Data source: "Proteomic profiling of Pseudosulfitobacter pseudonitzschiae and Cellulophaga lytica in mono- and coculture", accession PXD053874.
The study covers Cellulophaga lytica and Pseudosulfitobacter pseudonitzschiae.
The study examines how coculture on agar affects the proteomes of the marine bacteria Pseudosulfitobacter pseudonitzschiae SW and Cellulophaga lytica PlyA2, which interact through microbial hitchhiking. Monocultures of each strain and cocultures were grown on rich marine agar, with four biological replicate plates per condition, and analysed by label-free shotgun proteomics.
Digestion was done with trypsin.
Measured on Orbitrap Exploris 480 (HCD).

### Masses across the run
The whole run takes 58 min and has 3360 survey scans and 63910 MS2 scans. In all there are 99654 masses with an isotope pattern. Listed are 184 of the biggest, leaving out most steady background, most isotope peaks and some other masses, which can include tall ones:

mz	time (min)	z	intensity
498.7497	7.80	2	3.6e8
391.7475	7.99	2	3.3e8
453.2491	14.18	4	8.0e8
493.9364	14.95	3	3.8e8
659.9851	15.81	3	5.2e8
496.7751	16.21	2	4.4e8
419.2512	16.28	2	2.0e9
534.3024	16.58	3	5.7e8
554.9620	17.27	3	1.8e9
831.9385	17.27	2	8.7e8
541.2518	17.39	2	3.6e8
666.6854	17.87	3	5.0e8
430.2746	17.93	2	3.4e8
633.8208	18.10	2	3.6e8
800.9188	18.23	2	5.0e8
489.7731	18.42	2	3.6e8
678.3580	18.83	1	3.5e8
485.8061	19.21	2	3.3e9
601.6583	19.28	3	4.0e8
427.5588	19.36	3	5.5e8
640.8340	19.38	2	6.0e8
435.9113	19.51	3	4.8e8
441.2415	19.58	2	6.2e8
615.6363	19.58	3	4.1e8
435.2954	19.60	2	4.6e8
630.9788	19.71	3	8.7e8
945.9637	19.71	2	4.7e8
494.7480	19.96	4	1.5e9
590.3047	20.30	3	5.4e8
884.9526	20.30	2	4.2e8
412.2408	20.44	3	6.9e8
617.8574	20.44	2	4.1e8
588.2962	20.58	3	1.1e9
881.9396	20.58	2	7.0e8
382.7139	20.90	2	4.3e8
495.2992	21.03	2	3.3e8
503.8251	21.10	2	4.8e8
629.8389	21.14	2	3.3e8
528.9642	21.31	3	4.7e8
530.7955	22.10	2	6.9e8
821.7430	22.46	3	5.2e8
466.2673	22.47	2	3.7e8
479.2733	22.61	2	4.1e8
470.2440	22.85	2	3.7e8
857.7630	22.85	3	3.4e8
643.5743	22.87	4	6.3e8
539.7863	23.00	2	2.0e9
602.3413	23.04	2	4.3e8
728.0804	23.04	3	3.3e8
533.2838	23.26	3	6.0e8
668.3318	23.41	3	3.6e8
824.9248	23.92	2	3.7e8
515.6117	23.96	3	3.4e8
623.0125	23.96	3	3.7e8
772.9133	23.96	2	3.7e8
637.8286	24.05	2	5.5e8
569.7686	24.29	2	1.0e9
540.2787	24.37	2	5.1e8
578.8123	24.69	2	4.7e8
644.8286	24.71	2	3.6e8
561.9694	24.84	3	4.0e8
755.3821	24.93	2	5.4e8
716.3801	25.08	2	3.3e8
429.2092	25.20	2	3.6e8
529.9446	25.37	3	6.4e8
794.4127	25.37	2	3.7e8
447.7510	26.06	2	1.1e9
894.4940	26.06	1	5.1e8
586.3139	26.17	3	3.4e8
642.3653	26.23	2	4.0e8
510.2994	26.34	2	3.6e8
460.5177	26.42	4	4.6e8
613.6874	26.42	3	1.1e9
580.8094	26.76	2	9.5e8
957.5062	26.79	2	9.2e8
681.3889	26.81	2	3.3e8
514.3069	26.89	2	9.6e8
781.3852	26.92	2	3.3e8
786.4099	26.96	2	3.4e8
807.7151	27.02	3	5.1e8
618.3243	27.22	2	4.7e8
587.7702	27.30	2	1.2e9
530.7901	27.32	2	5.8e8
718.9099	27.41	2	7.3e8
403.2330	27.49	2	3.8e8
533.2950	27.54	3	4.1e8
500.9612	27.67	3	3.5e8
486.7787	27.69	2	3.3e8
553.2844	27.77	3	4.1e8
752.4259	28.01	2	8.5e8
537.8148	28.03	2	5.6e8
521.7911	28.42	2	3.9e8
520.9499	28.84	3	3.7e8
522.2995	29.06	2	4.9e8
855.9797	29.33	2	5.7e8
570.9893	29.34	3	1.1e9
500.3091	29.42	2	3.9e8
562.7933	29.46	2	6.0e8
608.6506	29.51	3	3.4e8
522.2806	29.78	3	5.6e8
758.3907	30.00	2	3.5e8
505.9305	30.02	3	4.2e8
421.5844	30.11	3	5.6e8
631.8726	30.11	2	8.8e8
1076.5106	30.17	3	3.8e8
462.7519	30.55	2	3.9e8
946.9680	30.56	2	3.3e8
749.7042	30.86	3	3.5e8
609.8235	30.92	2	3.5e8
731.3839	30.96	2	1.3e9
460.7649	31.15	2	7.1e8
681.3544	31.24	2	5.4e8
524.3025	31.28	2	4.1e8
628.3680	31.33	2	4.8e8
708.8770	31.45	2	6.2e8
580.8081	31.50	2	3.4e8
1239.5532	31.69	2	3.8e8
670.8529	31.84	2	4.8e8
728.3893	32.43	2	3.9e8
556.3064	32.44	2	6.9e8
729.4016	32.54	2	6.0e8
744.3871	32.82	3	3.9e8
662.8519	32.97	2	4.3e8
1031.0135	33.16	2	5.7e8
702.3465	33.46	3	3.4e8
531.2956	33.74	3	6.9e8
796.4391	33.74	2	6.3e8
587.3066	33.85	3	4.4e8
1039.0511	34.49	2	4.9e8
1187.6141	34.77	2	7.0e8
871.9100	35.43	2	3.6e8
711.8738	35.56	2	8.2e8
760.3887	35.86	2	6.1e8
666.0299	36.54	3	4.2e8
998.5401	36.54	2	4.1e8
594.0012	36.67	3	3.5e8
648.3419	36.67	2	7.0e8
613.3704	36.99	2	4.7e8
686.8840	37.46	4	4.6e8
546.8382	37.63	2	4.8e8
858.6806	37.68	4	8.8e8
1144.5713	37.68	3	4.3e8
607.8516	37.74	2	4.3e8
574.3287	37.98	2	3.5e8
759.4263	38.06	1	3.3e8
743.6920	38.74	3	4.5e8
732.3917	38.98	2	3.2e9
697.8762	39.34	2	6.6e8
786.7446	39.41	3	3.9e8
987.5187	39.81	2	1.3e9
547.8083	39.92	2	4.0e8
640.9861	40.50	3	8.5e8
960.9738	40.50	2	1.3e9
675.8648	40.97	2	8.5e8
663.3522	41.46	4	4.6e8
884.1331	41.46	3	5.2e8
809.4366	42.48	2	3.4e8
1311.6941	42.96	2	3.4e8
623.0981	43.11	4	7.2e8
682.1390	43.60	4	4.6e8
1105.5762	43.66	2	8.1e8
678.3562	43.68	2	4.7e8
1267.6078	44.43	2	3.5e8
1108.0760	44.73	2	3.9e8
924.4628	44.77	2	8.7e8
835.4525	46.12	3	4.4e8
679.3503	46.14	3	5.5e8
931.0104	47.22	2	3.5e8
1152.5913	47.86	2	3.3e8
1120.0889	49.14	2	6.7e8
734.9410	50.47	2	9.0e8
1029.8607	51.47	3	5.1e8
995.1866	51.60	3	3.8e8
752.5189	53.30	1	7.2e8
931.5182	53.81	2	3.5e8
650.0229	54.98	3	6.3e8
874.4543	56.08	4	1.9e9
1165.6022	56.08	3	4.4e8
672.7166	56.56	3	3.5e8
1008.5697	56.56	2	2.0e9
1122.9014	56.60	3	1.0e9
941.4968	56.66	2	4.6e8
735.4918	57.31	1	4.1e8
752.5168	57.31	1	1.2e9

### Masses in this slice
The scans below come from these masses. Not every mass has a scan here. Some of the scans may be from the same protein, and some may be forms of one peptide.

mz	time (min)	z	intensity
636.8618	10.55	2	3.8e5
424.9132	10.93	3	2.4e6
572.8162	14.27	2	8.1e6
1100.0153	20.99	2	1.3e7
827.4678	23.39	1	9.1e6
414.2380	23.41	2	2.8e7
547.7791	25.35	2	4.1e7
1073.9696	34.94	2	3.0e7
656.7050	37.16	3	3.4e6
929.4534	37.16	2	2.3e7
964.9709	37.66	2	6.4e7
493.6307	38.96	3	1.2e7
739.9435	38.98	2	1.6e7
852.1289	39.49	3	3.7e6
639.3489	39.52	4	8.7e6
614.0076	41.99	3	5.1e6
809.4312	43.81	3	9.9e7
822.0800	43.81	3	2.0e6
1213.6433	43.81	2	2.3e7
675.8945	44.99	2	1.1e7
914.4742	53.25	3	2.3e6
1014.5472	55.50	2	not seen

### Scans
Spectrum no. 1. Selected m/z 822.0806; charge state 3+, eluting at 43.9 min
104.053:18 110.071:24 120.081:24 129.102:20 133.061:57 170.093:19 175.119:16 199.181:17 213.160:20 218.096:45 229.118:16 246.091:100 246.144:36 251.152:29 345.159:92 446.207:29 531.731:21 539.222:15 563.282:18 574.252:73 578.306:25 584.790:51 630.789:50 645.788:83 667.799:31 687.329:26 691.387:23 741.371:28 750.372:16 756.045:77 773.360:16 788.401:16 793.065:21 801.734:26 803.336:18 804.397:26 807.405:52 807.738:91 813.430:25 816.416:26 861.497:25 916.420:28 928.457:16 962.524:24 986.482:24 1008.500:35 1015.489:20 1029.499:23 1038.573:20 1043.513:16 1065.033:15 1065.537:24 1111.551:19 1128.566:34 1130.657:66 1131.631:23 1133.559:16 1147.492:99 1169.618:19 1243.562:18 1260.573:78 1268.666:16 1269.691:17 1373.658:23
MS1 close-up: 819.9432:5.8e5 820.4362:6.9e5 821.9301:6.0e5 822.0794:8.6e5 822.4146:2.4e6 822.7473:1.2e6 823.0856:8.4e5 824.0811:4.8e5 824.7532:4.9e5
Peak annotations: 175.12 -> y1 +R | 578.31 -> y5 | 691.39 -> y6 +L | 861.50 -> y8 +GL | 1008.50 -> y18^2 | 1065.03 -> y19^2 +L | 1133.56 -> y20^2 +H | 756.05 -> y20^3 | 667.80 -> b11^2 | 816.42 -> p-17^3 | 110.07 -> H immonium | 120.08 -> F immonium | 1065.54 -> y19^2 isotope
Rank 1: TPHLIFTEEIDPATGLLGFQAR with a calcium ion in place of two protons (+37.947 Da) (unlocalised), 40%

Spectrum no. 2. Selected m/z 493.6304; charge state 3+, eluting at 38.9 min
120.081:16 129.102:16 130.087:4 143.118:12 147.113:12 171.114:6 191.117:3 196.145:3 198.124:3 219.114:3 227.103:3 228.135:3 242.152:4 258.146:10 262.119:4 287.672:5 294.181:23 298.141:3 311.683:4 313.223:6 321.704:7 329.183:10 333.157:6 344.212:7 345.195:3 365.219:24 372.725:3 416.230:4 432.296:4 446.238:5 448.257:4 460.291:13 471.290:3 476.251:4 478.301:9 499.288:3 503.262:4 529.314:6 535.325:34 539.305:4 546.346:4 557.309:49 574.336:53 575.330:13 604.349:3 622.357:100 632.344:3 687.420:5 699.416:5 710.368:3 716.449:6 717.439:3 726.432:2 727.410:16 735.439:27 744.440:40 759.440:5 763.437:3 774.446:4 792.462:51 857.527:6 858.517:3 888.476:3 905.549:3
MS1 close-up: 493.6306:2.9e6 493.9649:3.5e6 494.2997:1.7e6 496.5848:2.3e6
Peak annotations: 147.11 -> y1 +K | 294.18 -> y2 +F | 365.22 -> y3 +A | 478.30 -> y4 +L | 535.33 -> y5 +G | 622.36 -> y6 +S | 311.68 -> y6^2 | 735.44 -> y7 +L | 792.46 -> y8 +G | 905.55 -> y9 +L | 313.22 -> b3 +KIA | 460.29 -> b4 +F | 574.34 -> b5 +N | 287.67 -> b5^2 | 687.42 -> b6 +L | 344.21 -> b6^2 | 744.44 -> b7 +G | 372.73 -> b7^2 | 857.53 -> b8 +L | 129.10 -> y1-18 | 130.09 -> y1-17 | 604.35 -> y6-18 | 717.44 -> y7-18 | 774.45 -> y8-18 | 557.31 -> b5-17 | 726.43 -> b7-18 | 727.41 -> b7-17 | 432.30 -> a4 | 716.45 -> a7 | 143.12 -> int(LG-28) | 171.11 -> int(LG) | 191.12 -> int(AF-28) | 219.11 -> int(AF) | 228.14 -> int(NL) | 242.15 -> int(GLA) | 258.15 -> int(GLS) | 262.12 -> int(FN) | 329.18 -> int(SGLA) | 333.16 -> int(AFN) | 446.24 -> int(IAFN) | 120.08 -> F immonium
Rank 1: KIAFNLGLSGLAFK, 99%

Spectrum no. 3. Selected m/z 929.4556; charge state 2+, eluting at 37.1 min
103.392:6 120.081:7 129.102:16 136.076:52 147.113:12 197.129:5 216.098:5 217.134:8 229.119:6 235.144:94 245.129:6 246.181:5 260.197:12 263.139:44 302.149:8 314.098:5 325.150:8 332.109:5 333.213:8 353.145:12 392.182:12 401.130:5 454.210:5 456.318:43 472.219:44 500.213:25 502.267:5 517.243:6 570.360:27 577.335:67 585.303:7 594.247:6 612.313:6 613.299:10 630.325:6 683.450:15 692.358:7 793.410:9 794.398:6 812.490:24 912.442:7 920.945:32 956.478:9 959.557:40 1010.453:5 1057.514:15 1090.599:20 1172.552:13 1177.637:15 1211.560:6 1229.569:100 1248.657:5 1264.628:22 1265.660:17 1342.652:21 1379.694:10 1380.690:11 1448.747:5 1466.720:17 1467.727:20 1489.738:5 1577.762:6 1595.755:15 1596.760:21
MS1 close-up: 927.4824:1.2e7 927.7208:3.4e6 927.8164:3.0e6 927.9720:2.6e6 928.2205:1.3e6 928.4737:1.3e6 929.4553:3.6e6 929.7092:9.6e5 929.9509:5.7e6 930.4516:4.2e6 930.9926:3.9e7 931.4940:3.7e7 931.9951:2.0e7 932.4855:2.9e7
Peak annotations: 147.11 -> y1 +K | 260.20 -> y2 +L | 456.32 -> y4 +PV | 570.36 -> y5 +N | 683.45 -> y6 +I | 812.49 -> y7 +E | 959.56 -> y8 +F | 1090.60 -> y9 +M | 1177.64 -> y10 +S | 1379.69 -> y12 +DS | 1466.72 -> y13 +S | 1595.76 -> y14 +E | 263.14 -> b2 +YV | 392.18 -> b3 +E | 594.25 -> b5 +SD | 129.10 -> y1-18 | 1577.76 -> y14-18 | 245.13 -> b2-18 | 235.14 -> a2 | 920.95 -> p-17^2 | 197.13 -> int(PV) | 229.12 -> int(VE) | 314.10 -> int(ESD-18) | 332.11 -> int(ESD) | 120.08 -> F immonium | 136.08 -> Y immonium | 1380.69 -> y12 isotope | 1467.73 -> y13 isotope | 1596.76 -> y14 isotope
Rank 1: YVESDSSMFEINPVLK, 99%

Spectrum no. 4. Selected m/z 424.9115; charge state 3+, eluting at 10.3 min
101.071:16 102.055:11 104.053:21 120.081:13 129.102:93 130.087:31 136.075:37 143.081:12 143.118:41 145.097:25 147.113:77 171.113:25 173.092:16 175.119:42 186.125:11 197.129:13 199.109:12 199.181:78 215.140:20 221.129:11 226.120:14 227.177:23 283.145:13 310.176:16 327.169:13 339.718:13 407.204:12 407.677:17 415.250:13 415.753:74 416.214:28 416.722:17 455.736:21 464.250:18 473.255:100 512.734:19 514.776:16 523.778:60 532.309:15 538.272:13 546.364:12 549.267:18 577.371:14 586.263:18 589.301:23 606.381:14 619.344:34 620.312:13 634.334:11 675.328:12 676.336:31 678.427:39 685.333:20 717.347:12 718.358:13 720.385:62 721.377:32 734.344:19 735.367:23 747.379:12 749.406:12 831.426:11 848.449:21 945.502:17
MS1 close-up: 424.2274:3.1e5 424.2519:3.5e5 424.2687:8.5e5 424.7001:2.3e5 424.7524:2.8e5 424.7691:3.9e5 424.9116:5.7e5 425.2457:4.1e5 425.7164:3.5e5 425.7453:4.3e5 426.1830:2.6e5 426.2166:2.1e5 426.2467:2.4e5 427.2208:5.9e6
Peak annotations: 147.11 -> y1 +K | 532.31 -> y5 | 619.34 -> y6 +S | 310.18 -> y6^2 | 720.39 -> y7 +T | 848.45 -> y8 +Q | 945.50 -> y9 +P | 473.26 -> y9^2 | 523.78 -> y10^2 +T | 227.18 -> b2 +LI | 129.10 -> y1-18 | 130.09 -> y1-17 | 831.43 -> y8-17 | 416.21 -> y8-17^2 | 464.25 -> y9-18^2 | 514.78 -> y10-18^2 | 199.18 -> a2 | 327.17 -> int(TPQ) | 101.07 -> Q immonium | 102.06 -> E immonium
Rank 1: LITPQTSAEGKK, 99%

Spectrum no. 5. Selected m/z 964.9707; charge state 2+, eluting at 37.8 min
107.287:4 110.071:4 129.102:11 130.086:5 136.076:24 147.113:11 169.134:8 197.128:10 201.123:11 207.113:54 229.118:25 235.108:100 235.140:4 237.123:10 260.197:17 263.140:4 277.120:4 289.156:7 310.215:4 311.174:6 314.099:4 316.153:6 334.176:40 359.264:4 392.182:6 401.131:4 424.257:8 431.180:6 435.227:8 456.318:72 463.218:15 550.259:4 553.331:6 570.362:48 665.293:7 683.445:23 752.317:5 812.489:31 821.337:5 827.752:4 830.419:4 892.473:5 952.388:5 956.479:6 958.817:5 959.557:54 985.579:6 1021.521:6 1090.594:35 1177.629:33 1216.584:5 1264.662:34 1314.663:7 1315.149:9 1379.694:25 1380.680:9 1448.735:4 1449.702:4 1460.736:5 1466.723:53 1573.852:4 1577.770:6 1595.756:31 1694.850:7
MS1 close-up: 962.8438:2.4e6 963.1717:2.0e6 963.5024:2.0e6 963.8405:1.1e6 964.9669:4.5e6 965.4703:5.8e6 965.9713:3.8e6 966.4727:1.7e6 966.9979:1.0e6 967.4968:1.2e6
Relative to scan 3, this peptide measures about 71.03 Da heavier. Shared peaks include scan 3's y6, y7, y8, y9, y10, y12, y13 and y14. Moved by the same mass: scan 3's b2 to 334.18 (b3 here), b3 to 463.22 (b4 here).
Peak annotations: 147.11 -> y1 +K | 260.20 -> y2 +L | 359.26 -> y3 +V | 456.32 -> y4 +P | 570.36 -> y5 +N | 683.45 -> y6 +I | 812.49 -> y7 +E | 959.56 -> y8 +F | 1090.59 -> y9 +M | 1177.63 -> y10 +S | 1264.66 -> y11 +S | 1379.69 -> y12 +D | 1466.72 -> y13 +S | 1595.76 -> y14 +E | 235.11 -> b2 +AY | 334.18 -> b3 +V | 463.22 -> b4 +E | 752.32 -> b7 +SDS | 129.10 -> y1-18 | 130.09 -> y1-17 | 553.33 -> y5-17 | 1449.70 -> y13-17 | 821.34 -> b8-18 | 207.11 -> a2 | 435.23 -> a4 | 169.13 -> int(PV-28) | 197.13 -> int(PV) | 201.12 -> int(VE-28) | 229.12 -> int(VE) | 263.14 -> int(YV) | 277.12 -> int(FE) | 310.22 -> int(PVL) | 311.17 -> int(NPV) | 316.15 -> int(VES) | 392.18 -> int(YVE) | 424.26 -> int(INPV) | 431.18 -> int(VESD) | 136.08 -> Y immonium
Rank 1: AYVESDSSMFEINPVLK, 99%

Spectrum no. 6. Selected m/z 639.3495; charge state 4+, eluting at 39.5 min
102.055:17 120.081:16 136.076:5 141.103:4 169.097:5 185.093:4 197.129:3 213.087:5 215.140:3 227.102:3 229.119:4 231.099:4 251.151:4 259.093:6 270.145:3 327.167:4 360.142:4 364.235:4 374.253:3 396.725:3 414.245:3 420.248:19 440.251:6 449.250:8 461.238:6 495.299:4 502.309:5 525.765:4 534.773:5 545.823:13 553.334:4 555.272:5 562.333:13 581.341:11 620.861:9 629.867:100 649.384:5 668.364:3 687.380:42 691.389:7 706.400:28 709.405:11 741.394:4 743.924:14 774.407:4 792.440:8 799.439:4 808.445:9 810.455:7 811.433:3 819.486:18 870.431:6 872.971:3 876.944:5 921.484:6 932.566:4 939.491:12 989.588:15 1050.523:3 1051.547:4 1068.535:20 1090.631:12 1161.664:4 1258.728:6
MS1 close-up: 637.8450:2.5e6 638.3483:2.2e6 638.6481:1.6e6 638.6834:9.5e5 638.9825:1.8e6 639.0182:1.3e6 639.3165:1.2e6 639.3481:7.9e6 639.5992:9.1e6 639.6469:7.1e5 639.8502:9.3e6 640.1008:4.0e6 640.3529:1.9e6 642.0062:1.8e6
Peak annotations: 374.25 -> y3 +ARK | 502.31 -> y4 +Q | 649.38 -> y5 +F | 706.40 -> y6 +G | 819.49 -> y7 +L | 932.57 -> y8 +L | 989.59 -> y9 +G | 495.30 -> y9^2 | 1090.63 -> y10 +T | 545.82 -> y10^2 | 1161.66 -> y11 +A | 581.34 -> y11^2 | 1258.73 -> y12 +P | 629.87 -> y12^2 | 420.25 -> y12^3 | 687.38 -> y13^2 +D | 743.92 -> y14^2 +I | 808.45 -> y15^2 +E | 872.97 -> y16^2 +E | 449.25 -> b4 | 562.33 -> b5 +I | 709.41 -> b6 +F | 810.46 -> b7 +T | 939.49 -> b8 +E | 1068.54 -> b9 +E | 534.77 -> b9^2 | 620.86 -> y12-18^2 | 799.44 -> y15-18^2 | 691.39 -> b6-18 | 792.44 -> b7-18 | 396.73 -> b7-18^2 | 921.48 -> b8-18 | 1050.52 -> b9-18 | 525.77 -> b9-18^2 | 141.10 -> int(PA-28) | 169.10 -> int(PA) | 185.09 -> int(DP-28) | 213.09 -> int(DP) | 229.12 -> int(ID) | 231.10 -> int(TE) | 251.15 -> int(HL) | 259.09 -> int(EE) | 270.15 -> int(PAT) | 327.17 -> int(PATG) | 360.14 -> int(TEE) | 364.24 -> int(HLI) | 440.25 -> int(PATGL) | 553.33 -> int(PATGLL) | 102.06 -> E immonium | 120.08 -> F immonium
Rank 1: TPHLIFTEEIDPATGLLGFQARK, 99%

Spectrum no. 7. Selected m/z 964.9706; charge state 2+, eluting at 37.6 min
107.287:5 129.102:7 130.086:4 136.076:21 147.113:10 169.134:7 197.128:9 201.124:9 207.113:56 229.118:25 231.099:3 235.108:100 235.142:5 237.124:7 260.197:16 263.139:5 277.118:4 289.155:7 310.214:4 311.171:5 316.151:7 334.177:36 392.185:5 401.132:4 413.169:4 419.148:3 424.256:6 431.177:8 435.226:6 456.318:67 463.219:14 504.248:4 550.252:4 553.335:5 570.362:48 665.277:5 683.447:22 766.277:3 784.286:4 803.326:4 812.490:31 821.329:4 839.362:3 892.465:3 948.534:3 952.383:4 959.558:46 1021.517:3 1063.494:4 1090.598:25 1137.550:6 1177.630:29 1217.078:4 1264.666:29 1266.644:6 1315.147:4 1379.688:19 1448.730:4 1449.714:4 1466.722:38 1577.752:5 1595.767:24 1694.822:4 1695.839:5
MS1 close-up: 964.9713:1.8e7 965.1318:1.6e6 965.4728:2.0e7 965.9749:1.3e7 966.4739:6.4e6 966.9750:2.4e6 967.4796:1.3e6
Same precursor as scan 5 and at about the same time. Recurring here: that scan's y7, y8, y9, y10, y11, y12, y13 and y14.
Peak annotations: 147.11 -> y1 +K | 260.20 -> y2 +L | 456.32 -> y4 +PV | 570.36 -> y5 +N | 683.45 -> y6 +I | 812.49 -> y7 +E | 959.56 -> y8 +F | 1090.60 -> y9 +M | 1177.63 -> y10 +S | 1264.67 -> y11 +S | 1379.69 -> y12 +D | 1466.72 -> y13 +S | 1595.77 -> y14 +E | 1694.82 -> y15 +V | 235.11 -> b2 +AY | 334.18 -> b3 +V | 463.22 -> b4 +E | 550.25 -> b5 +S | 665.28 -> b6 +D | 129.10 -> y1-18 | 130.09 -> y1-17 | 553.34 -> y5-17 | 1577.75 -> y14-18 | 821.33 -> b8-18 | 207.11 -> a2 | 435.23 -> a4 | 169.13 -> int(PV-28) | 197.13 -> int(PV) | 201.12 -> int(VE-28) | 229.12 -> int(VE) | 263.14 -> int(YV) | 277.12 -> int(FE) | 310.21 -> int(PVL) | 311.17 -> int(NPV) | 316.15 -> int(VES) | 392.19 -> int(YVE) | 424.26 -> int(INPV) | 431.18 -> int(VESD) | 504.25 -> int(FEIN) | 136.08 -> Y immonium | 1695.84 -> y15 isotope
Rank 1: AYVESDSSMFEINPVLK, 99%

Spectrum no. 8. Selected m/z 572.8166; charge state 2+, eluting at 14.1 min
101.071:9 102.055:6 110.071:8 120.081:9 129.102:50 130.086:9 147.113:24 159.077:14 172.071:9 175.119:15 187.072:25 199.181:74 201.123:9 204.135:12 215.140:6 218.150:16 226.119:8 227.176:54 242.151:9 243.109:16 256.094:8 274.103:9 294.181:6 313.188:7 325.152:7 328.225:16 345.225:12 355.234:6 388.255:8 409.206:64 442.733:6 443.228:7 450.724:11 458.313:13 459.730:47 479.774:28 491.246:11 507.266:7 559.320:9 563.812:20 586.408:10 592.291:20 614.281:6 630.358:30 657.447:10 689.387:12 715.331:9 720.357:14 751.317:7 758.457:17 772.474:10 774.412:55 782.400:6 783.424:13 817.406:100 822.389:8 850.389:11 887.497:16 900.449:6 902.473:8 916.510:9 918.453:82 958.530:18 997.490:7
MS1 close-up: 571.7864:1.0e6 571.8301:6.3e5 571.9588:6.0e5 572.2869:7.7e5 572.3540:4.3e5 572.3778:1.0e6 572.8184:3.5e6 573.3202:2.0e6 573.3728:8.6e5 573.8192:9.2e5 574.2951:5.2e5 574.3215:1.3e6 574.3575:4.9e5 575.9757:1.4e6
Against scan 4, the neutral mass is about 128.09 Da lighter. The peaks in common include that scan's b2 and y1. Moved by the same mass, divided by the ion's charge: scan 4's y6 to 491.25 (y5 here), y7 to 592.29 (y6 here), y8 to 720.36 (y7 here), y9 to 817.41 (y8 here), y9^2 to 409.21 (y8^2 here).
Peak annotations: 147.11 -> y1 +K | 204.14 -> y2 +G | 491.25 -> y5 +SAE | 592.29 -> y6 +T | 720.36 -> y7 +Q | 817.41 -> y8 +P | 409.21 -> y8^2 | 918.45 -> y9 +T | 459.73 -> y9^2 | 227.18 -> b2 +LI | 328.23 -> b3 +T | 129.10 -> y1-18 | 130.09 -> y1-17 | 900.45 -> y9-18 | 450.72 -> y9-18^2 | 507.27 -> y10-18^2 | 199.18 -> a2 | 563.81 -> p-18^2 | 159.08 -> int(SA) | 187.07 -> int(EG) | 215.14 -> int(IT) | 226.12 -> int(PQ) | 614.28 -> int(PQTSAE) | 101.07 -> Q immonium | 102.06 -> E immonium
Rank 1: LITPQTSAEGK, 99%

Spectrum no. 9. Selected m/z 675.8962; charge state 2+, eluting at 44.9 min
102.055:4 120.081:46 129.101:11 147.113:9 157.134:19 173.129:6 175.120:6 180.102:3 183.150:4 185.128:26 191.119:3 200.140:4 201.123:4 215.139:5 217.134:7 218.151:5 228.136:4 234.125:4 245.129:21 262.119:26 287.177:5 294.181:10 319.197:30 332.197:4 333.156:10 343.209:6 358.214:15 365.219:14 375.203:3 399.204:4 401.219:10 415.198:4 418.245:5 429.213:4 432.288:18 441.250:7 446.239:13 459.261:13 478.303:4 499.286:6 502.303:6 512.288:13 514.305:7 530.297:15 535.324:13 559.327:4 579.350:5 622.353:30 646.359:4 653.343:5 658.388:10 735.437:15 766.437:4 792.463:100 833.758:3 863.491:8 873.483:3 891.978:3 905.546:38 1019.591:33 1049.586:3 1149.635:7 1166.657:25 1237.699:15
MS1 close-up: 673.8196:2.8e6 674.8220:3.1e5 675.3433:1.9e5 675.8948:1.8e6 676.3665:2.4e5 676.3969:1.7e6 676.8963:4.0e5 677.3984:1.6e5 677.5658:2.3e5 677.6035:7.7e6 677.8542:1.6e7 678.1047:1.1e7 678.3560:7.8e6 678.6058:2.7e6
Relative to scan 2, this peptide measures about 128.09 Da lighter. The peaks in common include scan 2's y2, y3, y4, y5, y6, y7, y8 and y9. Shifted by that mass: scan 2's b3 to 185.13 (b2 here), b4 to 332.20 (b3 here), b5 to 446.24 (b4 here), b6 to 559.33 (b5 here).
Peak annotations: 147.11 -> y1 +K | 294.18 -> y2 +F | 365.22 -> y3 +A | 478.30 -> y4 +L | 535.32 -> y5 +G | 622.35 -> y6 +S | 735.44 -> y7 +L | 792.46 -> y8 +G | 905.55 -> y9 +L | 1019.59 -> y10 +N | 1166.66 -> y11 +F | 1237.70 -> y12 +A | 185.13 -> b2 +IA | 332.20 -> b3 +F | 446.24 -> b4 +N | 559.33 -> b5 +L | 873.48 -> b9 | 129.10 -> y1-18 | 1149.64 -> y11-17 | 429.21 -> b4-17 | 157.13 -> a2 | 418.25 -> a4 | 173.13 -> int(LS-28) | 200.14 -> int(NL-28) | 201.12 -> int(LS) | 228.14 -> int(NL) | 234.13 -> int(FN-28) | 262.12 -> int(FN) | 333.16 -> int(AFN) | 375.20 -> int(FNL) | 120.08 -> F immonium
Rank 1: IAFNLGLSGLAFK, 99%

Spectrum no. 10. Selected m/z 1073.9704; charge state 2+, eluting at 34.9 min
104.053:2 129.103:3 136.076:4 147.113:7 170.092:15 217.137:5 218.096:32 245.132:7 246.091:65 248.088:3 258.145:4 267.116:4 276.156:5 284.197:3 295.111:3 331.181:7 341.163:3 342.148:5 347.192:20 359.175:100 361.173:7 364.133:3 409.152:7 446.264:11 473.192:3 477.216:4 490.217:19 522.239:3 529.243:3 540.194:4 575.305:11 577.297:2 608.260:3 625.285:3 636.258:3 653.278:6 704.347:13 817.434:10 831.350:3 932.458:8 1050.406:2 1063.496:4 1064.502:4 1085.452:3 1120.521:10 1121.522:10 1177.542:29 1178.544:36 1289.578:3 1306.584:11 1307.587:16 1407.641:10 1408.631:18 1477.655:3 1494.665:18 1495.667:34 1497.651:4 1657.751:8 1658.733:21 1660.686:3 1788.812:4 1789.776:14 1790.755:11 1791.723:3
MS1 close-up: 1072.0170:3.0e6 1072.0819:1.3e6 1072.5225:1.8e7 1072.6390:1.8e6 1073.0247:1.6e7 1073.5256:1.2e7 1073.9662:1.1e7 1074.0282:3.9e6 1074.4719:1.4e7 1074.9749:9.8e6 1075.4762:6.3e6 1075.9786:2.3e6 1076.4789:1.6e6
Peak annotations: 147.11 -> y1 +K | 276.16 -> y2 +E | 347.19 -> y3 +A | 446.26 -> y4 +V | 575.31 -> y5 +E | 704.35 -> y6 +E | 817.43 -> y7 +I | 932.46 -> y8 +D | 1063.50 -> y9 +M | 1120.52 -> y10 +G | 1177.54 -> y11 +G | 1306.58 -> y12 +E | 1407.64 -> y13 +T | 1494.67 -> y14 +S | 246.09 -> b2 +NM | 359.18 -> b3 +I | 490.22 -> b4 +M | 653.28 -> b5 +Y | 129.10 -> y1-18 | 258.15 -> y2-18 | 341.16 -> b3-18 | 342.15 -> b3-17 | 473.19 -> b4-17 | 636.26 -> b5-17 | 218.10 -> a2 | 331.18 -> a3 | 625.29 -> a5 | 217.14 -> int(MI-28) | 245.13 -> int(MI) | 267.12 -> int(MY-28) | 295.11 -> int(MY) | 104.05 -> M immonium | 136.08 -> Y immonium | 1064.50 -> y9 isotope | 1121.52 -> y10 isotope | 1178.54 -> y11 isotope | 1307.59 -> y12 isotope
Rank 1: NMIMYSTEGGMDIEEVAEK, 99%

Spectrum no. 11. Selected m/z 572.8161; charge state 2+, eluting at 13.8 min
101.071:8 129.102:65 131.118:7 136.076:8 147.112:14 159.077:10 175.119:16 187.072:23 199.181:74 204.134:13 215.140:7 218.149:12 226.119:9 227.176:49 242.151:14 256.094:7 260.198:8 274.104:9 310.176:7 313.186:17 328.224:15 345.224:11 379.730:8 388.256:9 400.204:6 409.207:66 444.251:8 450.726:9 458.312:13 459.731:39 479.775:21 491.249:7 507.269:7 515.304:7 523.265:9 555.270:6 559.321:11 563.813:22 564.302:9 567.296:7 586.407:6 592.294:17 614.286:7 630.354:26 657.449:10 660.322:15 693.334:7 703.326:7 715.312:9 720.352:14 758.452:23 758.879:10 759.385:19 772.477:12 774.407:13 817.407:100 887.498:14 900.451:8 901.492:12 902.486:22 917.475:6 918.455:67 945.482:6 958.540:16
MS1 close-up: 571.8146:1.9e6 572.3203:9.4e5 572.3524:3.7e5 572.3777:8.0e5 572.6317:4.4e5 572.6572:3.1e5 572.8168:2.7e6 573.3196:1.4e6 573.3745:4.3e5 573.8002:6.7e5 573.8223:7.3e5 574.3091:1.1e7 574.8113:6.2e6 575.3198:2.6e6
The same precursor as scan 8 and at about the same time. Shared peaks include that scan's y2, y5, y6, y7, y8, y8^2, y9 and y9^2.
Peak annotations: 147.11 -> y1 +K | 204.13 -> y2 +G | 491.25 -> y5 +SAE | 592.29 -> y6 +T | 720.35 -> y7 +Q | 817.41 -> y8 +P | 409.21 -> y8^2 | 918.46 -> y9 +T | 459.73 -> y9^2 | 227.18 -> b2 +LI | 328.22 -> b3 +T | 129.10 -> y1-18 | 703.33 -> y7-17 | 400.20 -> y8-18^2 | 900.45 -> y9-18 | 450.73 -> y9-18^2 | 507.27 -> y10-18^2 | 199.18 -> a2 | 563.81 -> p-18^2 | 564.30 -> p-17^2 | 159.08 -> int(SA) | 187.07 -> int(EG) | 215.14 -> int(IT) | 226.12 -> int(PQ) | 101.07 -> Q immonium
Rank 1: LITPQTSAEGK, 99%

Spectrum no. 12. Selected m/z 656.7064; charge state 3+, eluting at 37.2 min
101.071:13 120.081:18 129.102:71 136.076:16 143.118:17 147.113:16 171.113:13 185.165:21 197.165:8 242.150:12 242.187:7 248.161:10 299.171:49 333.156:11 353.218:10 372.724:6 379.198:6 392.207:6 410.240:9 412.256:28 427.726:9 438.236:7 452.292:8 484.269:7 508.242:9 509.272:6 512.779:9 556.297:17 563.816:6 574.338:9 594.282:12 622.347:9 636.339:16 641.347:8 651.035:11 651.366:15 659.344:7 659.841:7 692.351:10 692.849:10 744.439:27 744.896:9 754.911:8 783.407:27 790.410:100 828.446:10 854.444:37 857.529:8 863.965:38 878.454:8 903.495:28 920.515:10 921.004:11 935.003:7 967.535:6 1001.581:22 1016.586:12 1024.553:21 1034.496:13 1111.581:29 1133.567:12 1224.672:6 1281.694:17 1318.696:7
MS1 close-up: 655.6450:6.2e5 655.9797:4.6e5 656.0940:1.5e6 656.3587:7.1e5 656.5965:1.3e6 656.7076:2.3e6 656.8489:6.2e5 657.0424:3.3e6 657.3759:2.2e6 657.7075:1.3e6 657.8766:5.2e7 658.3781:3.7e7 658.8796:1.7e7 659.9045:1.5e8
Relative to scan 2, this peptide measures about 489.23 Da heavier. The peaks in common include scan 2's b5, b7, b7^2, b8 and y1. Shifted by that mass: that scan's y2 to 783.41 (y6 here), y3 to 854.44 (y7 here), y4 to 967.54 (y8 here), y5 to 1024.55 (y9 here), y6 to 1111.58 (y10 here).
Peak annotations: 147.11 -> y1 +K | 248.16 -> y2 +T | 379.20 -> y3 +M | 508.24 -> y4 +E | 636.34 -> y5 +K | 783.41 -> y6 +F | 392.21 -> y6^2 | 854.44 -> y7 +A | 427.73 -> y7^2 | 967.54 -> y8 +L | 484.27 -> y8^2 | 1024.55 -> y9 +G | 512.78 -> y9^2 | 1111.58 -> y10 +S | 556.30 -> y10^2 | 1224.67 -> y11 +L | 1281.69 -> y12 +G | 641.35 -> y12^2 | 754.91 -> y14^2 +NL | 828.45 -> y15^2 +F | 863.97 -> y16^2 +A | 920.52 -> y17^2 +I | 242.19 -> b2 +KI | 574.34 -> b5 +AFN | 744.44 -> b7 +LG | 372.72 -> b7^2 | 857.53 -> b8 +L | 1001.58 -> b10 +SG | 129.10 -> y1-18 | 651.04 -> p-17^3 | 143.12 -> int(LG-28) | 171.11 -> int(LG) | 242.15 -> int(GLA) | 333.16 -> int(AFN) | 120.08 -> F immonium | 651.37 -> p-17^3 isotope
Rank 1: KIAFNLGLSGLAFKEMTK, 99%

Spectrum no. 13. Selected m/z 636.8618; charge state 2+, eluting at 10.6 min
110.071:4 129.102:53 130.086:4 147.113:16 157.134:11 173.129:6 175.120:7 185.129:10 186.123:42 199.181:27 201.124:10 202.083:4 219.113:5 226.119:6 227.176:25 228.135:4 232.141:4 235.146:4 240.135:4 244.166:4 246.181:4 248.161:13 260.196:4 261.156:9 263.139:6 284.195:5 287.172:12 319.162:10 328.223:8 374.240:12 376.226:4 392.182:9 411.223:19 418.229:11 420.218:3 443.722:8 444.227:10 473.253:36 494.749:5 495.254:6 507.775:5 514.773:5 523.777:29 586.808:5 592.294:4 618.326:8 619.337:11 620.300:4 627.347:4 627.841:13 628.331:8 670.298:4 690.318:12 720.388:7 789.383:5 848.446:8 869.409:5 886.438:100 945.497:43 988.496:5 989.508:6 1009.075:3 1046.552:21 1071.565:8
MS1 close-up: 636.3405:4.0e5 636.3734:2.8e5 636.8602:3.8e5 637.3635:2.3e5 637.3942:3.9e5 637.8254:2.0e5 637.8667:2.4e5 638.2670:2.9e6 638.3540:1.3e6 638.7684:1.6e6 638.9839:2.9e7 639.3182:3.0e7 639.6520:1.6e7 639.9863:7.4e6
The same neutral mass as scan 4, at another charge and at about the same time. The peaks in common include scan 4's b2, y1, y6, y7, y8, y9, y9^2 and y10^2.
Peak annotations: 147.11 -> y1 +K | 619.34 -> y6 | 720.39 -> y7 +T | 848.45 -> y8 +Q | 945.50 -> y9 +P | 473.25 -> y9^2 | 1046.55 -> y10 +T | 523.78 -> y10^2 | 227.18 -> b2 +LI | 328.22 -> b3 +T | 129.10 -> y1-18 | 130.09 -> y1-17 | 514.77 -> y10-18^2 | 199.18 -> a2
Rank 1: LITPQTSAEGKK, 99%

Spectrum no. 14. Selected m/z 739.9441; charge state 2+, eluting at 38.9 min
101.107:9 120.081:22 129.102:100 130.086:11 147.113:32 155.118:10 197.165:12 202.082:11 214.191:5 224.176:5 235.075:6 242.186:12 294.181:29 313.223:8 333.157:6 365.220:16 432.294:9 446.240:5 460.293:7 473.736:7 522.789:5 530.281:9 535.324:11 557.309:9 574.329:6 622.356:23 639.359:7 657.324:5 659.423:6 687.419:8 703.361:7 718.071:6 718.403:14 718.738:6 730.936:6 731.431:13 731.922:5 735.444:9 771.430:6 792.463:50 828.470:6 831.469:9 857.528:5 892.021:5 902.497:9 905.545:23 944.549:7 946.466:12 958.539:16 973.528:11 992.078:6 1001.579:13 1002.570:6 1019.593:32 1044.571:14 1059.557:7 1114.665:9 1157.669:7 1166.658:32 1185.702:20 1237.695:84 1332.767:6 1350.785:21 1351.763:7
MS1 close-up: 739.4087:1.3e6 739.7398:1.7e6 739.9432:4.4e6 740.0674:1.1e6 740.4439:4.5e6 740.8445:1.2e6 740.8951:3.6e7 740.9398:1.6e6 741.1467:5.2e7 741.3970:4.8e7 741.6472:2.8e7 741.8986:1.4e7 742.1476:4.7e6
The same neutral mass as scan 2, at another charge and at about the same time. Recurring here: scan 2's y1, y2, y3, y5, y6, y7, y8 and y9.
Peak annotations: 147.11 -> y1 +K | 294.18 -> y2 +F | 365.22 -> y3 +A | 535.32 -> y5 +GL | 622.36 -> y6 +S | 735.44 -> y7 +L | 792.46 -> y8 +G | 905.55 -> y9 +L | 1019.59 -> y10 +N | 1166.66 -> y11 +F | 1237.70 -> y12 +A | 1350.79 -> y13 +I | 242.19 -> b2 +KI | 313.22 -> b3 +A | 460.29 -> b4 +F | 687.42 -> b6 +NL | 857.53 -> b8 +GL | 944.55 -> b9 +S | 1001.58 -> b10 +G | 1114.67 -> b11 +L | 1185.70 -> b12 +A | 1332.77 -> b13 +F | 129.10 -> y1-18 | 130.09 -> y1-17 | 1002.57 -> y10-17 | 224.18 -> b2-18 | 557.31 -> b5-17 | 101.11 -> a1 | 214.19 -> a2 | 432.29 -> a4 | 659.42 -> a6 | 730.94 -> p-18^2 | 731.43 -> p-17^2 | 333.16 -> int(AFN) | 446.24 -> int(IAFN) | 120.08 -> F immonium
Rank 1: KIAFNLGLSGLAFK, 99%

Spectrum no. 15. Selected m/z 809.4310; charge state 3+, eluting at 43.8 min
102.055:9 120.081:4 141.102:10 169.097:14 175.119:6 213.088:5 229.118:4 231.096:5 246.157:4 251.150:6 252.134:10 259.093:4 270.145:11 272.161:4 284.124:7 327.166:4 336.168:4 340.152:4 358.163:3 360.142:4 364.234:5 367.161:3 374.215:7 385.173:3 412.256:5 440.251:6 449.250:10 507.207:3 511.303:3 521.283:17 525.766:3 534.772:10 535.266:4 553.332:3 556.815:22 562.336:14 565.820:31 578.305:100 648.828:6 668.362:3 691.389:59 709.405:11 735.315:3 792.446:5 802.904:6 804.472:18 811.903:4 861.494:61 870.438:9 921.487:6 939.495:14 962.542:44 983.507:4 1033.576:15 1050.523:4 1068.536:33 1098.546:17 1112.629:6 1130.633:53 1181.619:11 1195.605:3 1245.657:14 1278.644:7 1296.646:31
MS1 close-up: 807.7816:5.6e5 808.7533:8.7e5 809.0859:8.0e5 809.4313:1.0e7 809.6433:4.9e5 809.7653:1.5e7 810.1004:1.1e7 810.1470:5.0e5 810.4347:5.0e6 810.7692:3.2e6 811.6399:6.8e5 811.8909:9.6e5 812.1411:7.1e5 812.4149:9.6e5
Compared with scan 6, the neutral mass is about 128.10 Da lighter. The peaks in common include that scan's b4, b5, b6, b8, b9 and b9^2. Shifted by that mass: that scan's y3 to 246.16 (y2 here), y4 to 374.22 (y3 here), y5 to 521.28 (y4 here), y6 to 578.31 (y5 here), y7 to 691.39 (y6 here).
Peak annotations: 175.12 -> y1 +R | 246.16 -> y2 +A | 374.22 -> y3 +Q | 521.28 -> y4 +F | 578.31 -> y5 +G | 691.39 -> y6 +L | 804.47 -> y7 +L | 861.49 -> y8 +G | 962.54 -> y9 +T | 1033.58 -> y10 +A | 1130.63 -> y11 +P | 565.82 -> y11^2 | 1245.66 -> y12 +D | 336.17 -> b3 +TPH | 449.25 -> b4 +L | 562.34 -> b5 +I | 709.41 -> b6 +F | 939.50 -> b8 +TE | 1068.54 -> b9 +E | 534.77 -> b9^2 | 1181.62 -> b10 +I | 1296.65 -> b11 +D | 648.83 -> b11^2 | 811.90 -> b15^2 | 1112.63 -> y11-18 | 556.82 -> y11-18^2 | 792.45 -> b7-18 | 921.49 -> b8-18 | 1050.52 -> b9-18 | 525.77 -> b9-18^2 | 1278.64 -> b11-18 | 802.90 -> b15-18^2 | 141.10 -> int(PA-28) | 169.10 -> int(PA) | 213.09 -> int(DP) | 229.12 -> int(ID) | 231.10 -> int(TE) | 251.15 -> int(HL) | 252.13 -> int(PAT-18) | 259.09 -> int(EE) | 270.15 -> int(PAT) | 272.16 -> int(TGL) | 284.12 -> int(DPA) | 327.17 -> int(PATG) | 340.15 -> int(EID-18) | 358.16 -> int(EID) | 360.14 -> int(TEE) | 364.23 -> int(HLI) | 385.17 -> int(DPAT) | 440.25 -> int(PATGL) | 507.21 -> int(FTEE) | 511.30 -> int(HLIF) | 553.33 -> int(PATGLL) | 102.06 -> E immonium | 120.08 -> F immonium
Rank 1: TPHLIFTEEIDPATGLLGFQAR, 99%

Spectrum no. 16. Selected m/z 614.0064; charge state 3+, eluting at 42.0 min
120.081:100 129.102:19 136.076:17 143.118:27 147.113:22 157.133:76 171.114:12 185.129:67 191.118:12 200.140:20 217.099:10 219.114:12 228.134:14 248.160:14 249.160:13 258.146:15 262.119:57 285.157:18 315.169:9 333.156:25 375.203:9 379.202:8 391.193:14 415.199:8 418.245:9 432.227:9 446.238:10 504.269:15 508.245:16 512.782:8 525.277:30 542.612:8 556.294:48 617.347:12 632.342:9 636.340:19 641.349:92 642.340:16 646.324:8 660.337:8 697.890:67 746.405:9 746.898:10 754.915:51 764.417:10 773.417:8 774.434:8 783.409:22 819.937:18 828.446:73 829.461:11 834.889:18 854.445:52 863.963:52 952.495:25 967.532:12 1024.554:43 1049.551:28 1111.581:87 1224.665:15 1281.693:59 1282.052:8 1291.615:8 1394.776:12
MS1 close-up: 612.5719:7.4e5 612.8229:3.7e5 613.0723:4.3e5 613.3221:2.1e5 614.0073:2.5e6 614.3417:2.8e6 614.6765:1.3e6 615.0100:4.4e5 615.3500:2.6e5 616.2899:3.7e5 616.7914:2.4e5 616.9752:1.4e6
Compared with scan 12, this peptide measures about 128.10 Da lighter. The peaks in common include that scan's y10, y10^2, y11, y12, y12^2, y14^2, y15^2 and y16^2. Moved by the same mass: scan 12's b5 to 446.24 (b4 here).
Peak annotations: 147.11 -> y1 +K | 248.16 -> y2 +T | 379.20 -> y3 +M | 508.25 -> y4 +E | 636.34 -> y5 +K | 783.41 -> y6 +F | 854.45 -> y7 +A | 967.53 -> y8 +L | 1024.55 -> y9 +G | 512.78 -> y9^2 | 1111.58 -> y10 +S | 556.29 -> y10^2 | 1224.67 -> y11 +L | 1281.69 -> y12 +G | 641.35 -> y12^2 | 1394.78 -> y13 +L | 697.89 -> y13^2 | 754.92 -> y14^2 +N | 828.45 -> y15^2 +F | 863.96 -> y16^2 +A | 185.13 -> b2 +IA | 446.24 -> b4 +FN | 129.10 -> y1-18 | 504.27 -> y9-17^2 | 632.34 -> y12-18^2 | 746.41 -> y14-17^2 | 819.94 -> y15-17^2 | 157.13 -> a2 | 418.25 -> a4 | 143.12 -> int(LG-28) | 171.11 -> int(LG) | 191.12 -> int(AF-28) | 200.14 -> int(NL-28) | 219.11 -> int(AF) | 228.13 -> int(NL) | 258.15 -> int(KE) | 262.12 -> int(FN) | 285.16 -> int(NLG) | 315.17 -> int(GLSG) | 333.16 -> int(AFN) | 375.20 -> int(FNL) | 432.23 -> int(FNLG) | 120.08 -> F immonium
Rank 1: IAFNLGLSGLAFKEMTK, 99%

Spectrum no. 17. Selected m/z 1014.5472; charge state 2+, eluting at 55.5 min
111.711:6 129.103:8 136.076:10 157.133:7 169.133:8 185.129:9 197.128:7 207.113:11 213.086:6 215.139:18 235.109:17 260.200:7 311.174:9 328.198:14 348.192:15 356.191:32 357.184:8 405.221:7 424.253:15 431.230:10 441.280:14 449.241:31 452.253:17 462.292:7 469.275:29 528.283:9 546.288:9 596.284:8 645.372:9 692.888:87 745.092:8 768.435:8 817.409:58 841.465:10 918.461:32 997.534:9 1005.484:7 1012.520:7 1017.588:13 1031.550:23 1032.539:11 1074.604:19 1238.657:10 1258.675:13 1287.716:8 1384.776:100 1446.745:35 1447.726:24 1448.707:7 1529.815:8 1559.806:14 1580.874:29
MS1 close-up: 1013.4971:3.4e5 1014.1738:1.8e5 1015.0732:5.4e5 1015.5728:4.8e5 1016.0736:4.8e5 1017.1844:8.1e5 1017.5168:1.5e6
Peak annotations: 817.41 -> y8 | 918.46 -> y9 +T | 1031.55 -> y10 +I | 1258.68 -> y12 +NL | 1446.75 -> y14 +GM | 1559.81 -> y15 +I | 185.13 -> b2 +IA | 356.19 -> b4 +GN | 469.28 -> b5 +I | 997.53 -> b10 | 129.10 -> y1-18 | 452.25 -> b5-17 | 157.13 -> a2 | 328.20 -> a4 | 441.28 -> a5
Rank 1: IAGNIIGMNLITPQTSAEGK, 90%

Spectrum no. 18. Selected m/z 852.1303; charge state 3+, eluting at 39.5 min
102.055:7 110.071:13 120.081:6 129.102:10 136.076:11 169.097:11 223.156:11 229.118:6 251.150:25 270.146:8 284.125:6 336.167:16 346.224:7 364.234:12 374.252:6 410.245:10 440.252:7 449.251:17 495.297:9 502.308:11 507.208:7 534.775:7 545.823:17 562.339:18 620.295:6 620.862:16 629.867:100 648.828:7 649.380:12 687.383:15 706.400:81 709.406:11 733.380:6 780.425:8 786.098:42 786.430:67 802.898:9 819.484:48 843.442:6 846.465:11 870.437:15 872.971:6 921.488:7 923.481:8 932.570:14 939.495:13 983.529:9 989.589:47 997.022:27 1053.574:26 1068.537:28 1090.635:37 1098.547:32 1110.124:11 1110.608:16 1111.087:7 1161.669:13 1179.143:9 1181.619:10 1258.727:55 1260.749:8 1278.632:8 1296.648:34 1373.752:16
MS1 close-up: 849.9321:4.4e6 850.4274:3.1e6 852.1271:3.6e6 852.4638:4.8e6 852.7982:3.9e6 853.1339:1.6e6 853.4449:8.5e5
Same neutral mass as scan 6, at another charge and at about the same time. Recurring here: that scan's y9^2, y10, y10^2, y11, y12, y12^2, y13^2 and y16^2.
Peak annotations: 374.25 -> y3 +ARK | 502.31 -> y4 +Q | 649.38 -> y5 +F | 706.40 -> y6 +G | 819.48 -> y7 +L | 410.25 -> y7^2 | 932.57 -> y8 +L | 989.59 -> y9 +G | 495.30 -> y9^2 | 1090.64 -> y10 +T | 545.82 -> y10^2 | 1161.67 -> y11 +A | 1258.73 -> y12 +P | 629.87 -> y12^2 | 1373.75 -> y13 +D | 687.38 -> y13^2 | 872.97 -> y16^2 +EEI | 923.48 -> y17^2 +T | 997.02 -> y18^2 +F | 1053.57 -> y19^2 +I | 786.10 -> y21^3 +HL | 336.17 -> b3 +TPH | 449.25 -> b4 +L | 562.34 -> b5 +I | 709.41 -> b6 +F | 939.50 -> b8 +TE | 1068.54 -> b9 +E | 534.78 -> b9^2 | 1181.62 -> b10 +I | 1296.65 -> b11 +D | 648.83 -> b11^2 | 129.10 -> y1-18 | 620.86 -> y12-18^2 | 921.49 -> b8-18 | 1278.63 -> b11-18 | 802.90 -> b15-18^2 | 169.10 -> int(PA) | 223.16 -> int(HL-28) | 229.12 -> int(ID) | 251.15 -> int(HL) | 270.15 -> int(PAT) | 284.13 -> int(DPA) | 364.23 -> int(HLI) | 440.25 -> int(PATGL) | 507.21 -> int(FTEE) | 102.06 -> E immonium | 110.07 -> H immonium | 120.08 -> F immonium | 786.43 -> y21^3 isotope
Rank 1: TPHLIFTEEIDPATGLLGFQARK, 99%

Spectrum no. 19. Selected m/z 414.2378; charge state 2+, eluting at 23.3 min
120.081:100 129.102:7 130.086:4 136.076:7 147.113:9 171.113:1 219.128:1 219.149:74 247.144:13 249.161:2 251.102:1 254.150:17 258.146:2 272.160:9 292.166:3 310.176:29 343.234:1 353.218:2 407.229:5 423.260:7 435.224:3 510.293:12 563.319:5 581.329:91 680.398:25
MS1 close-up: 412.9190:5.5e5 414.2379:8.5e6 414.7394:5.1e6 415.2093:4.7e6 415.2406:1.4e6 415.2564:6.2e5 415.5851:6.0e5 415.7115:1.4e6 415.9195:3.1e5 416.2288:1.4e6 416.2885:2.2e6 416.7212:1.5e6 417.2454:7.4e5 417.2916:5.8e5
Peak annotations: 147.11 -> y1 +K | 310.18 -> y2 +Y | 423.26 -> y3 +L | 510.29 -> y4 +S | 581.33 -> y5 +A | 680.40 -> y6 +V | 247.14 -> b2 +FV | 129.10 -> y1-18 | 130.09 -> y1-17 | 292.17 -> y2-18 | 563.32 -> y5-18 | 219.15 -> a2 | 171.11 -> int(VA) | 254.15 -> int(ASL-18) | 258.15 -> int(VAS) | 272.16 -> int(ASL) | 435.22 -> int(ASLY) | 120.08 -> F immonium | 136.08 -> Y immonium
Rank 1: FVASLYK, 99%

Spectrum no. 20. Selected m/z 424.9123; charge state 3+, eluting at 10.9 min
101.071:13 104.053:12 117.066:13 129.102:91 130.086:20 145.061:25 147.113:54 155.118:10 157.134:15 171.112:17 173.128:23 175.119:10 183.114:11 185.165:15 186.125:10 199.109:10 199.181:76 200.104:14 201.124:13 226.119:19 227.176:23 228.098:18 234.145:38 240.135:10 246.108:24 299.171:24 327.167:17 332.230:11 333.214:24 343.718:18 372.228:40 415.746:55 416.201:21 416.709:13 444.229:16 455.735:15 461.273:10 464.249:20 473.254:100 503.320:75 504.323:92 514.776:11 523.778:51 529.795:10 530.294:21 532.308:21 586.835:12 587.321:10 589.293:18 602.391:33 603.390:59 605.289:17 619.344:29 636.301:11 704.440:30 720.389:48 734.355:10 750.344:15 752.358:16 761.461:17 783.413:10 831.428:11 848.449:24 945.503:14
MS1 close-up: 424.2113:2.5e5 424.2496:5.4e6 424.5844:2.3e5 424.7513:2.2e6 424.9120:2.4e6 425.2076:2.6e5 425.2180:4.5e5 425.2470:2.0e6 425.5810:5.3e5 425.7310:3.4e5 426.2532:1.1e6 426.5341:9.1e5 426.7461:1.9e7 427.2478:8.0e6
The same precursor as scan 4. The peaks in common include that scan's y1, y5, y6, y7, y8, y9, y9^2 and y10^2.
Peak annotations: 147.11 -> y1 +K | 332.23 -> y3 +GK | 461.27 -> y4 +E | 532.31 -> y5 +A | 619.34 -> y6 +S | 720.39 -> y7 +T | 848.45 -> y8 +Q | 945.50 -> y9 +P | 473.25 -> y9^2 | 523.78 -> y10^2 +T | 227.18 -> b2 +LI | 129.10 -> y1-18 | 130.09 -> y1-17 | 831.43 -> y8-17 | 464.25 -> y9-18^2 | 514.78 -> y10-18^2 | 199.18 -> a2 | 327.17 -> int(TPQ) | 101.07 -> Q immonium
Rank 1: LITPQTSAEGKK, 99%

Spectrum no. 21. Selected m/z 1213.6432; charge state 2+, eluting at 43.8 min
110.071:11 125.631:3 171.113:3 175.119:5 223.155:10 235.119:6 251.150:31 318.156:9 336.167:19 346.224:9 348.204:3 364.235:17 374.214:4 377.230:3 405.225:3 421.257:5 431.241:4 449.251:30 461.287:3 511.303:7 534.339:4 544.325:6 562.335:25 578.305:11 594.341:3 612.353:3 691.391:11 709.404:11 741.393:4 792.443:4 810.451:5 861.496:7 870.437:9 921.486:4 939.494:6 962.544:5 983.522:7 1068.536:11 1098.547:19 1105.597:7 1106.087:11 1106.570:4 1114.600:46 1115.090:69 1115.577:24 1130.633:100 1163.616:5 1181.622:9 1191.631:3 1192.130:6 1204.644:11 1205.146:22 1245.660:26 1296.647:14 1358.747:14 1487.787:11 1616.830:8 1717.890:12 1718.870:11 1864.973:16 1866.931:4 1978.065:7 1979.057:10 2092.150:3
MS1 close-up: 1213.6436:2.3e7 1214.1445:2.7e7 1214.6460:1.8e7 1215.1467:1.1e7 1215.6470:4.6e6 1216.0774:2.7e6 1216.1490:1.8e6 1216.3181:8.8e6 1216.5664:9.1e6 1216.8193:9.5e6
The same neutral mass as scan 15, in a different charge state and at about the same time. The peaks in common include scan 15's y1, y3, y5, y6, y8, y9, y11 and y12.
Peak annotations: 175.12 -> y1 +R | 374.21 -> y3 +QA | 578.31 -> y5 +GF | 691.39 -> y6 +L | 861.50 -> y8 +GL | 962.54 -> y9 +T | 1130.63 -> y11 +PA | 1245.66 -> y12 +D | 1358.75 -> y13 +I | 1487.79 -> y14 +E | 1616.83 -> y15 +E | 1717.89 -> y16 +T | 1114.60 -> y20^2 | 336.17 -> b3 +TPH | 449.25 -> b4 +L | 562.34 -> b5 +I | 709.40 -> b6 +F | 810.45 -> b7 +T | 939.49 -> b8 +E | 1068.54 -> b9 +E | 1181.62 -> b10 +I | 1296.65 -> b11 +D | 1106.09 -> y20-17^2 | 318.16 -> b3-18 | 431.24 -> b4-18 | 544.33 -> b5-18 | 792.44 -> b7-18 | 921.49 -> b8-18 | 1163.62 -> b10-18 | 171.11 -> a2 | 421.26 -> a4 | 534.34 -> a5 | 1204.64 -> p-18^2 | 223.16 -> int(HL-28) | 235.12 -> int(PH) | 251.15 -> int(HL) | 348.20 -> int(PHL) | 364.24 -> int(HLI) | 461.29 -> int(PHLI) | 511.30 -> int(HLIF) | 110.07 -> H immonium | 1205.15 -> p-18^2 isotope
Rank 1: TPHLIFTEEIDPATGLLGFQAR, 99%

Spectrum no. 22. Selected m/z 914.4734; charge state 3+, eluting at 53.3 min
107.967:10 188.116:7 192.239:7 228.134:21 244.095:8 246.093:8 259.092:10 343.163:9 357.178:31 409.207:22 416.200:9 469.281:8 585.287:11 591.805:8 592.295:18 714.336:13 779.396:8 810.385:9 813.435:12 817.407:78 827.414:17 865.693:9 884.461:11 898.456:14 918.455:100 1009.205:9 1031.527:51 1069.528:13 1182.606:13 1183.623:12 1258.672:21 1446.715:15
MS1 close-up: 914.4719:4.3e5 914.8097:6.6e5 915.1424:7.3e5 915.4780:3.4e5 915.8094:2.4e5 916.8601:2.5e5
Against scan 17, this peptide measures about 713.32 Da heavier. Shared peaks include scan 17's y8, y9, y10, y12 and y14. Shifted by that mass: scan 17's b2 to 898.46 (b8 here), b4 to 1069.53 (b10 here), b5 to 1182.61 (b11 here).
Peak annotations: 592.30 -> y6 | 817.41 -> y8 +PQ | 409.21 -> y8^2 | 918.46 -> y9 +T | 1031.53 -> y10 +I | 1258.67 -> y12 +NL | 1446.72 -> y14 +GM | 228.13 -> b2 +LN | 357.18 -> b3 +E | 585.29 -> b5 +VE | 714.34 -> b6 +E | 827.41 -> b7 +I | 898.46 -> b8 +A | 1069.53 -> b10 +GN | 1182.61 -> b11 +I | 810.39 -> b7-17 | 244.10 -> int(NE) | 246.09 -> int(MN) | 259.09 -> int(EE) | 343.16 -> int(NEV) | 416.20 -> int(IGMN)
Rank 1: LNEVEEIAGNIIGMNLITPQTSAEGK, 99%

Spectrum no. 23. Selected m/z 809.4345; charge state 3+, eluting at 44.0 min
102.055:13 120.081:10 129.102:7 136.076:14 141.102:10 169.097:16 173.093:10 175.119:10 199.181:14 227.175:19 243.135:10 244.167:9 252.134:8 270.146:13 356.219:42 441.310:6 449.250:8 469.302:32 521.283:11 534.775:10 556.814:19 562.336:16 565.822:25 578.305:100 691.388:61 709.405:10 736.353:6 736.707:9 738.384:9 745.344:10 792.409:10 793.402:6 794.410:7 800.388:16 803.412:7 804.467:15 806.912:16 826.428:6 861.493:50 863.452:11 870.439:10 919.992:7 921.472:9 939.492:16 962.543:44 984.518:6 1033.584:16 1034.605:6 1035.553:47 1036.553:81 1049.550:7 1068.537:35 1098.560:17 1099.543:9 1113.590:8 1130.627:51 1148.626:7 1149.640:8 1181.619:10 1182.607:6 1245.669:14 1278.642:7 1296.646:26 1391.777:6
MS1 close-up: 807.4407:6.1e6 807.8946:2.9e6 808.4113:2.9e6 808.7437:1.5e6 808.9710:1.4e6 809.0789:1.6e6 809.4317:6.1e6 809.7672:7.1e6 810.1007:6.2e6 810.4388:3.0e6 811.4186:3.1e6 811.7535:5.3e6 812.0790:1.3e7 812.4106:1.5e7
The same neutral mass as scan 21, at another charge and at about the same time. Shared peaks include scan 21's b11, y1, y5, y6, y8, y9, y11 and y12.
Peak annotations: 175.12 -> y1 +R | 521.28 -> y4 +FQA | 578.31 -> y5 +G | 691.39 -> y6 +L | 804.47 -> y7 +L | 861.49 -> y8 +G | 962.54 -> y9 +T | 1033.58 -> y10 +A | 1130.63 -> y11 +P | 565.82 -> y11^2 | 1245.67 -> y12 +D | 449.25 -> b4 | 562.34 -> b5 +I | 709.41 -> b6 +F | 939.49 -> b8 +TE | 1068.54 -> b9 +E | 534.78 -> b9^2 | 1181.62 -> b10 +I | 1296.65 -> b11 +D | 556.81 -> y11-18^2 | 921.47 -> b8-18 | 1278.64 -> b11-18 | 141.10 -> int(PA-28) | 169.10 -> int(PA) | 173.09 -> int(AT) | 199.18 -> int(LI-28) | 227.18 -> int(LI) | 243.14 -> int(EI) | 252.13 -> int(PAT-18) | 270.15 -> int(PAT) | 102.06 -> E immonium | 120.08 -> F immonium
Rank 1: TPHLIFTEEIDPATGLLGFQAR, 99%

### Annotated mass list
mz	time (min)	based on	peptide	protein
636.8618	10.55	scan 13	LITPQTSAEGKK	sucC
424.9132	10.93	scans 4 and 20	LITPQTSAEGKK	sucC
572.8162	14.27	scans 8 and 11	LITPQTSAEGK	sucC
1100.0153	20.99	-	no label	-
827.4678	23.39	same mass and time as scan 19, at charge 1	FVASLYK	sucC
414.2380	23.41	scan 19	FVASLYK	sucC
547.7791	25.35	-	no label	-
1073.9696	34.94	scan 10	NMIMYSTEGGMDIEEVAEK	sucC
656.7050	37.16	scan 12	KIAFNLGLSGLAFKEMTK	sucC
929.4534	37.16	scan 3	YVESDSSMFEINPVLK	sucC
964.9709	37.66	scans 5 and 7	AYVESDSSMFEINPVLK	sucC
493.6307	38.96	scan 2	KIAFNLGLSGLAFK	sucC
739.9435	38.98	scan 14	KIAFNLGLSGLAFK	sucC
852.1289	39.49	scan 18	TPHLIFTEEIDPATGLLGFQARK	sucC
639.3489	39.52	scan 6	TPHLIFTEEIDPATGLLGFQARK	sucC
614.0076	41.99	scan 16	IAFNLGLSGLAFKEMTK	sucC
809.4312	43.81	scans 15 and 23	TPHLIFTEEIDPATGLLGFQAR	sucC
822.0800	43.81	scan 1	TPHLIFTEEIDPATGLLGFQAR with a calcium ion in place of two protons (+37.947 Da); the site is not settled (only a guess)	sucC, if the peptide is right
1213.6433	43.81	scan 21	TPHLIFTEEIDPATGLLGFQAR	sucC
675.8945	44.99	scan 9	IAFNLGLSGLAFK	sucC
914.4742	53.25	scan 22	LNEVEEIAGNIIGMNLITPQTSAEGK	sucC
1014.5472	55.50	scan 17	IAGNIIGMNLITPQTSAEGK	sucC

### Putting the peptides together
- Scans 2, 3, 4, 5, 6, 7, 8, 9, 10, 11, 12, 13, 14, 15, 16, 17, 18, 19, 20, 21, 22 and 23: 14 peptides of Succinate--CoA ligase [ADP-forming] subunit beta (sucC, F0RFX9). These scans cover residues 70-96 and 130-212 of its 396 residues. Scan 1 may belong here too.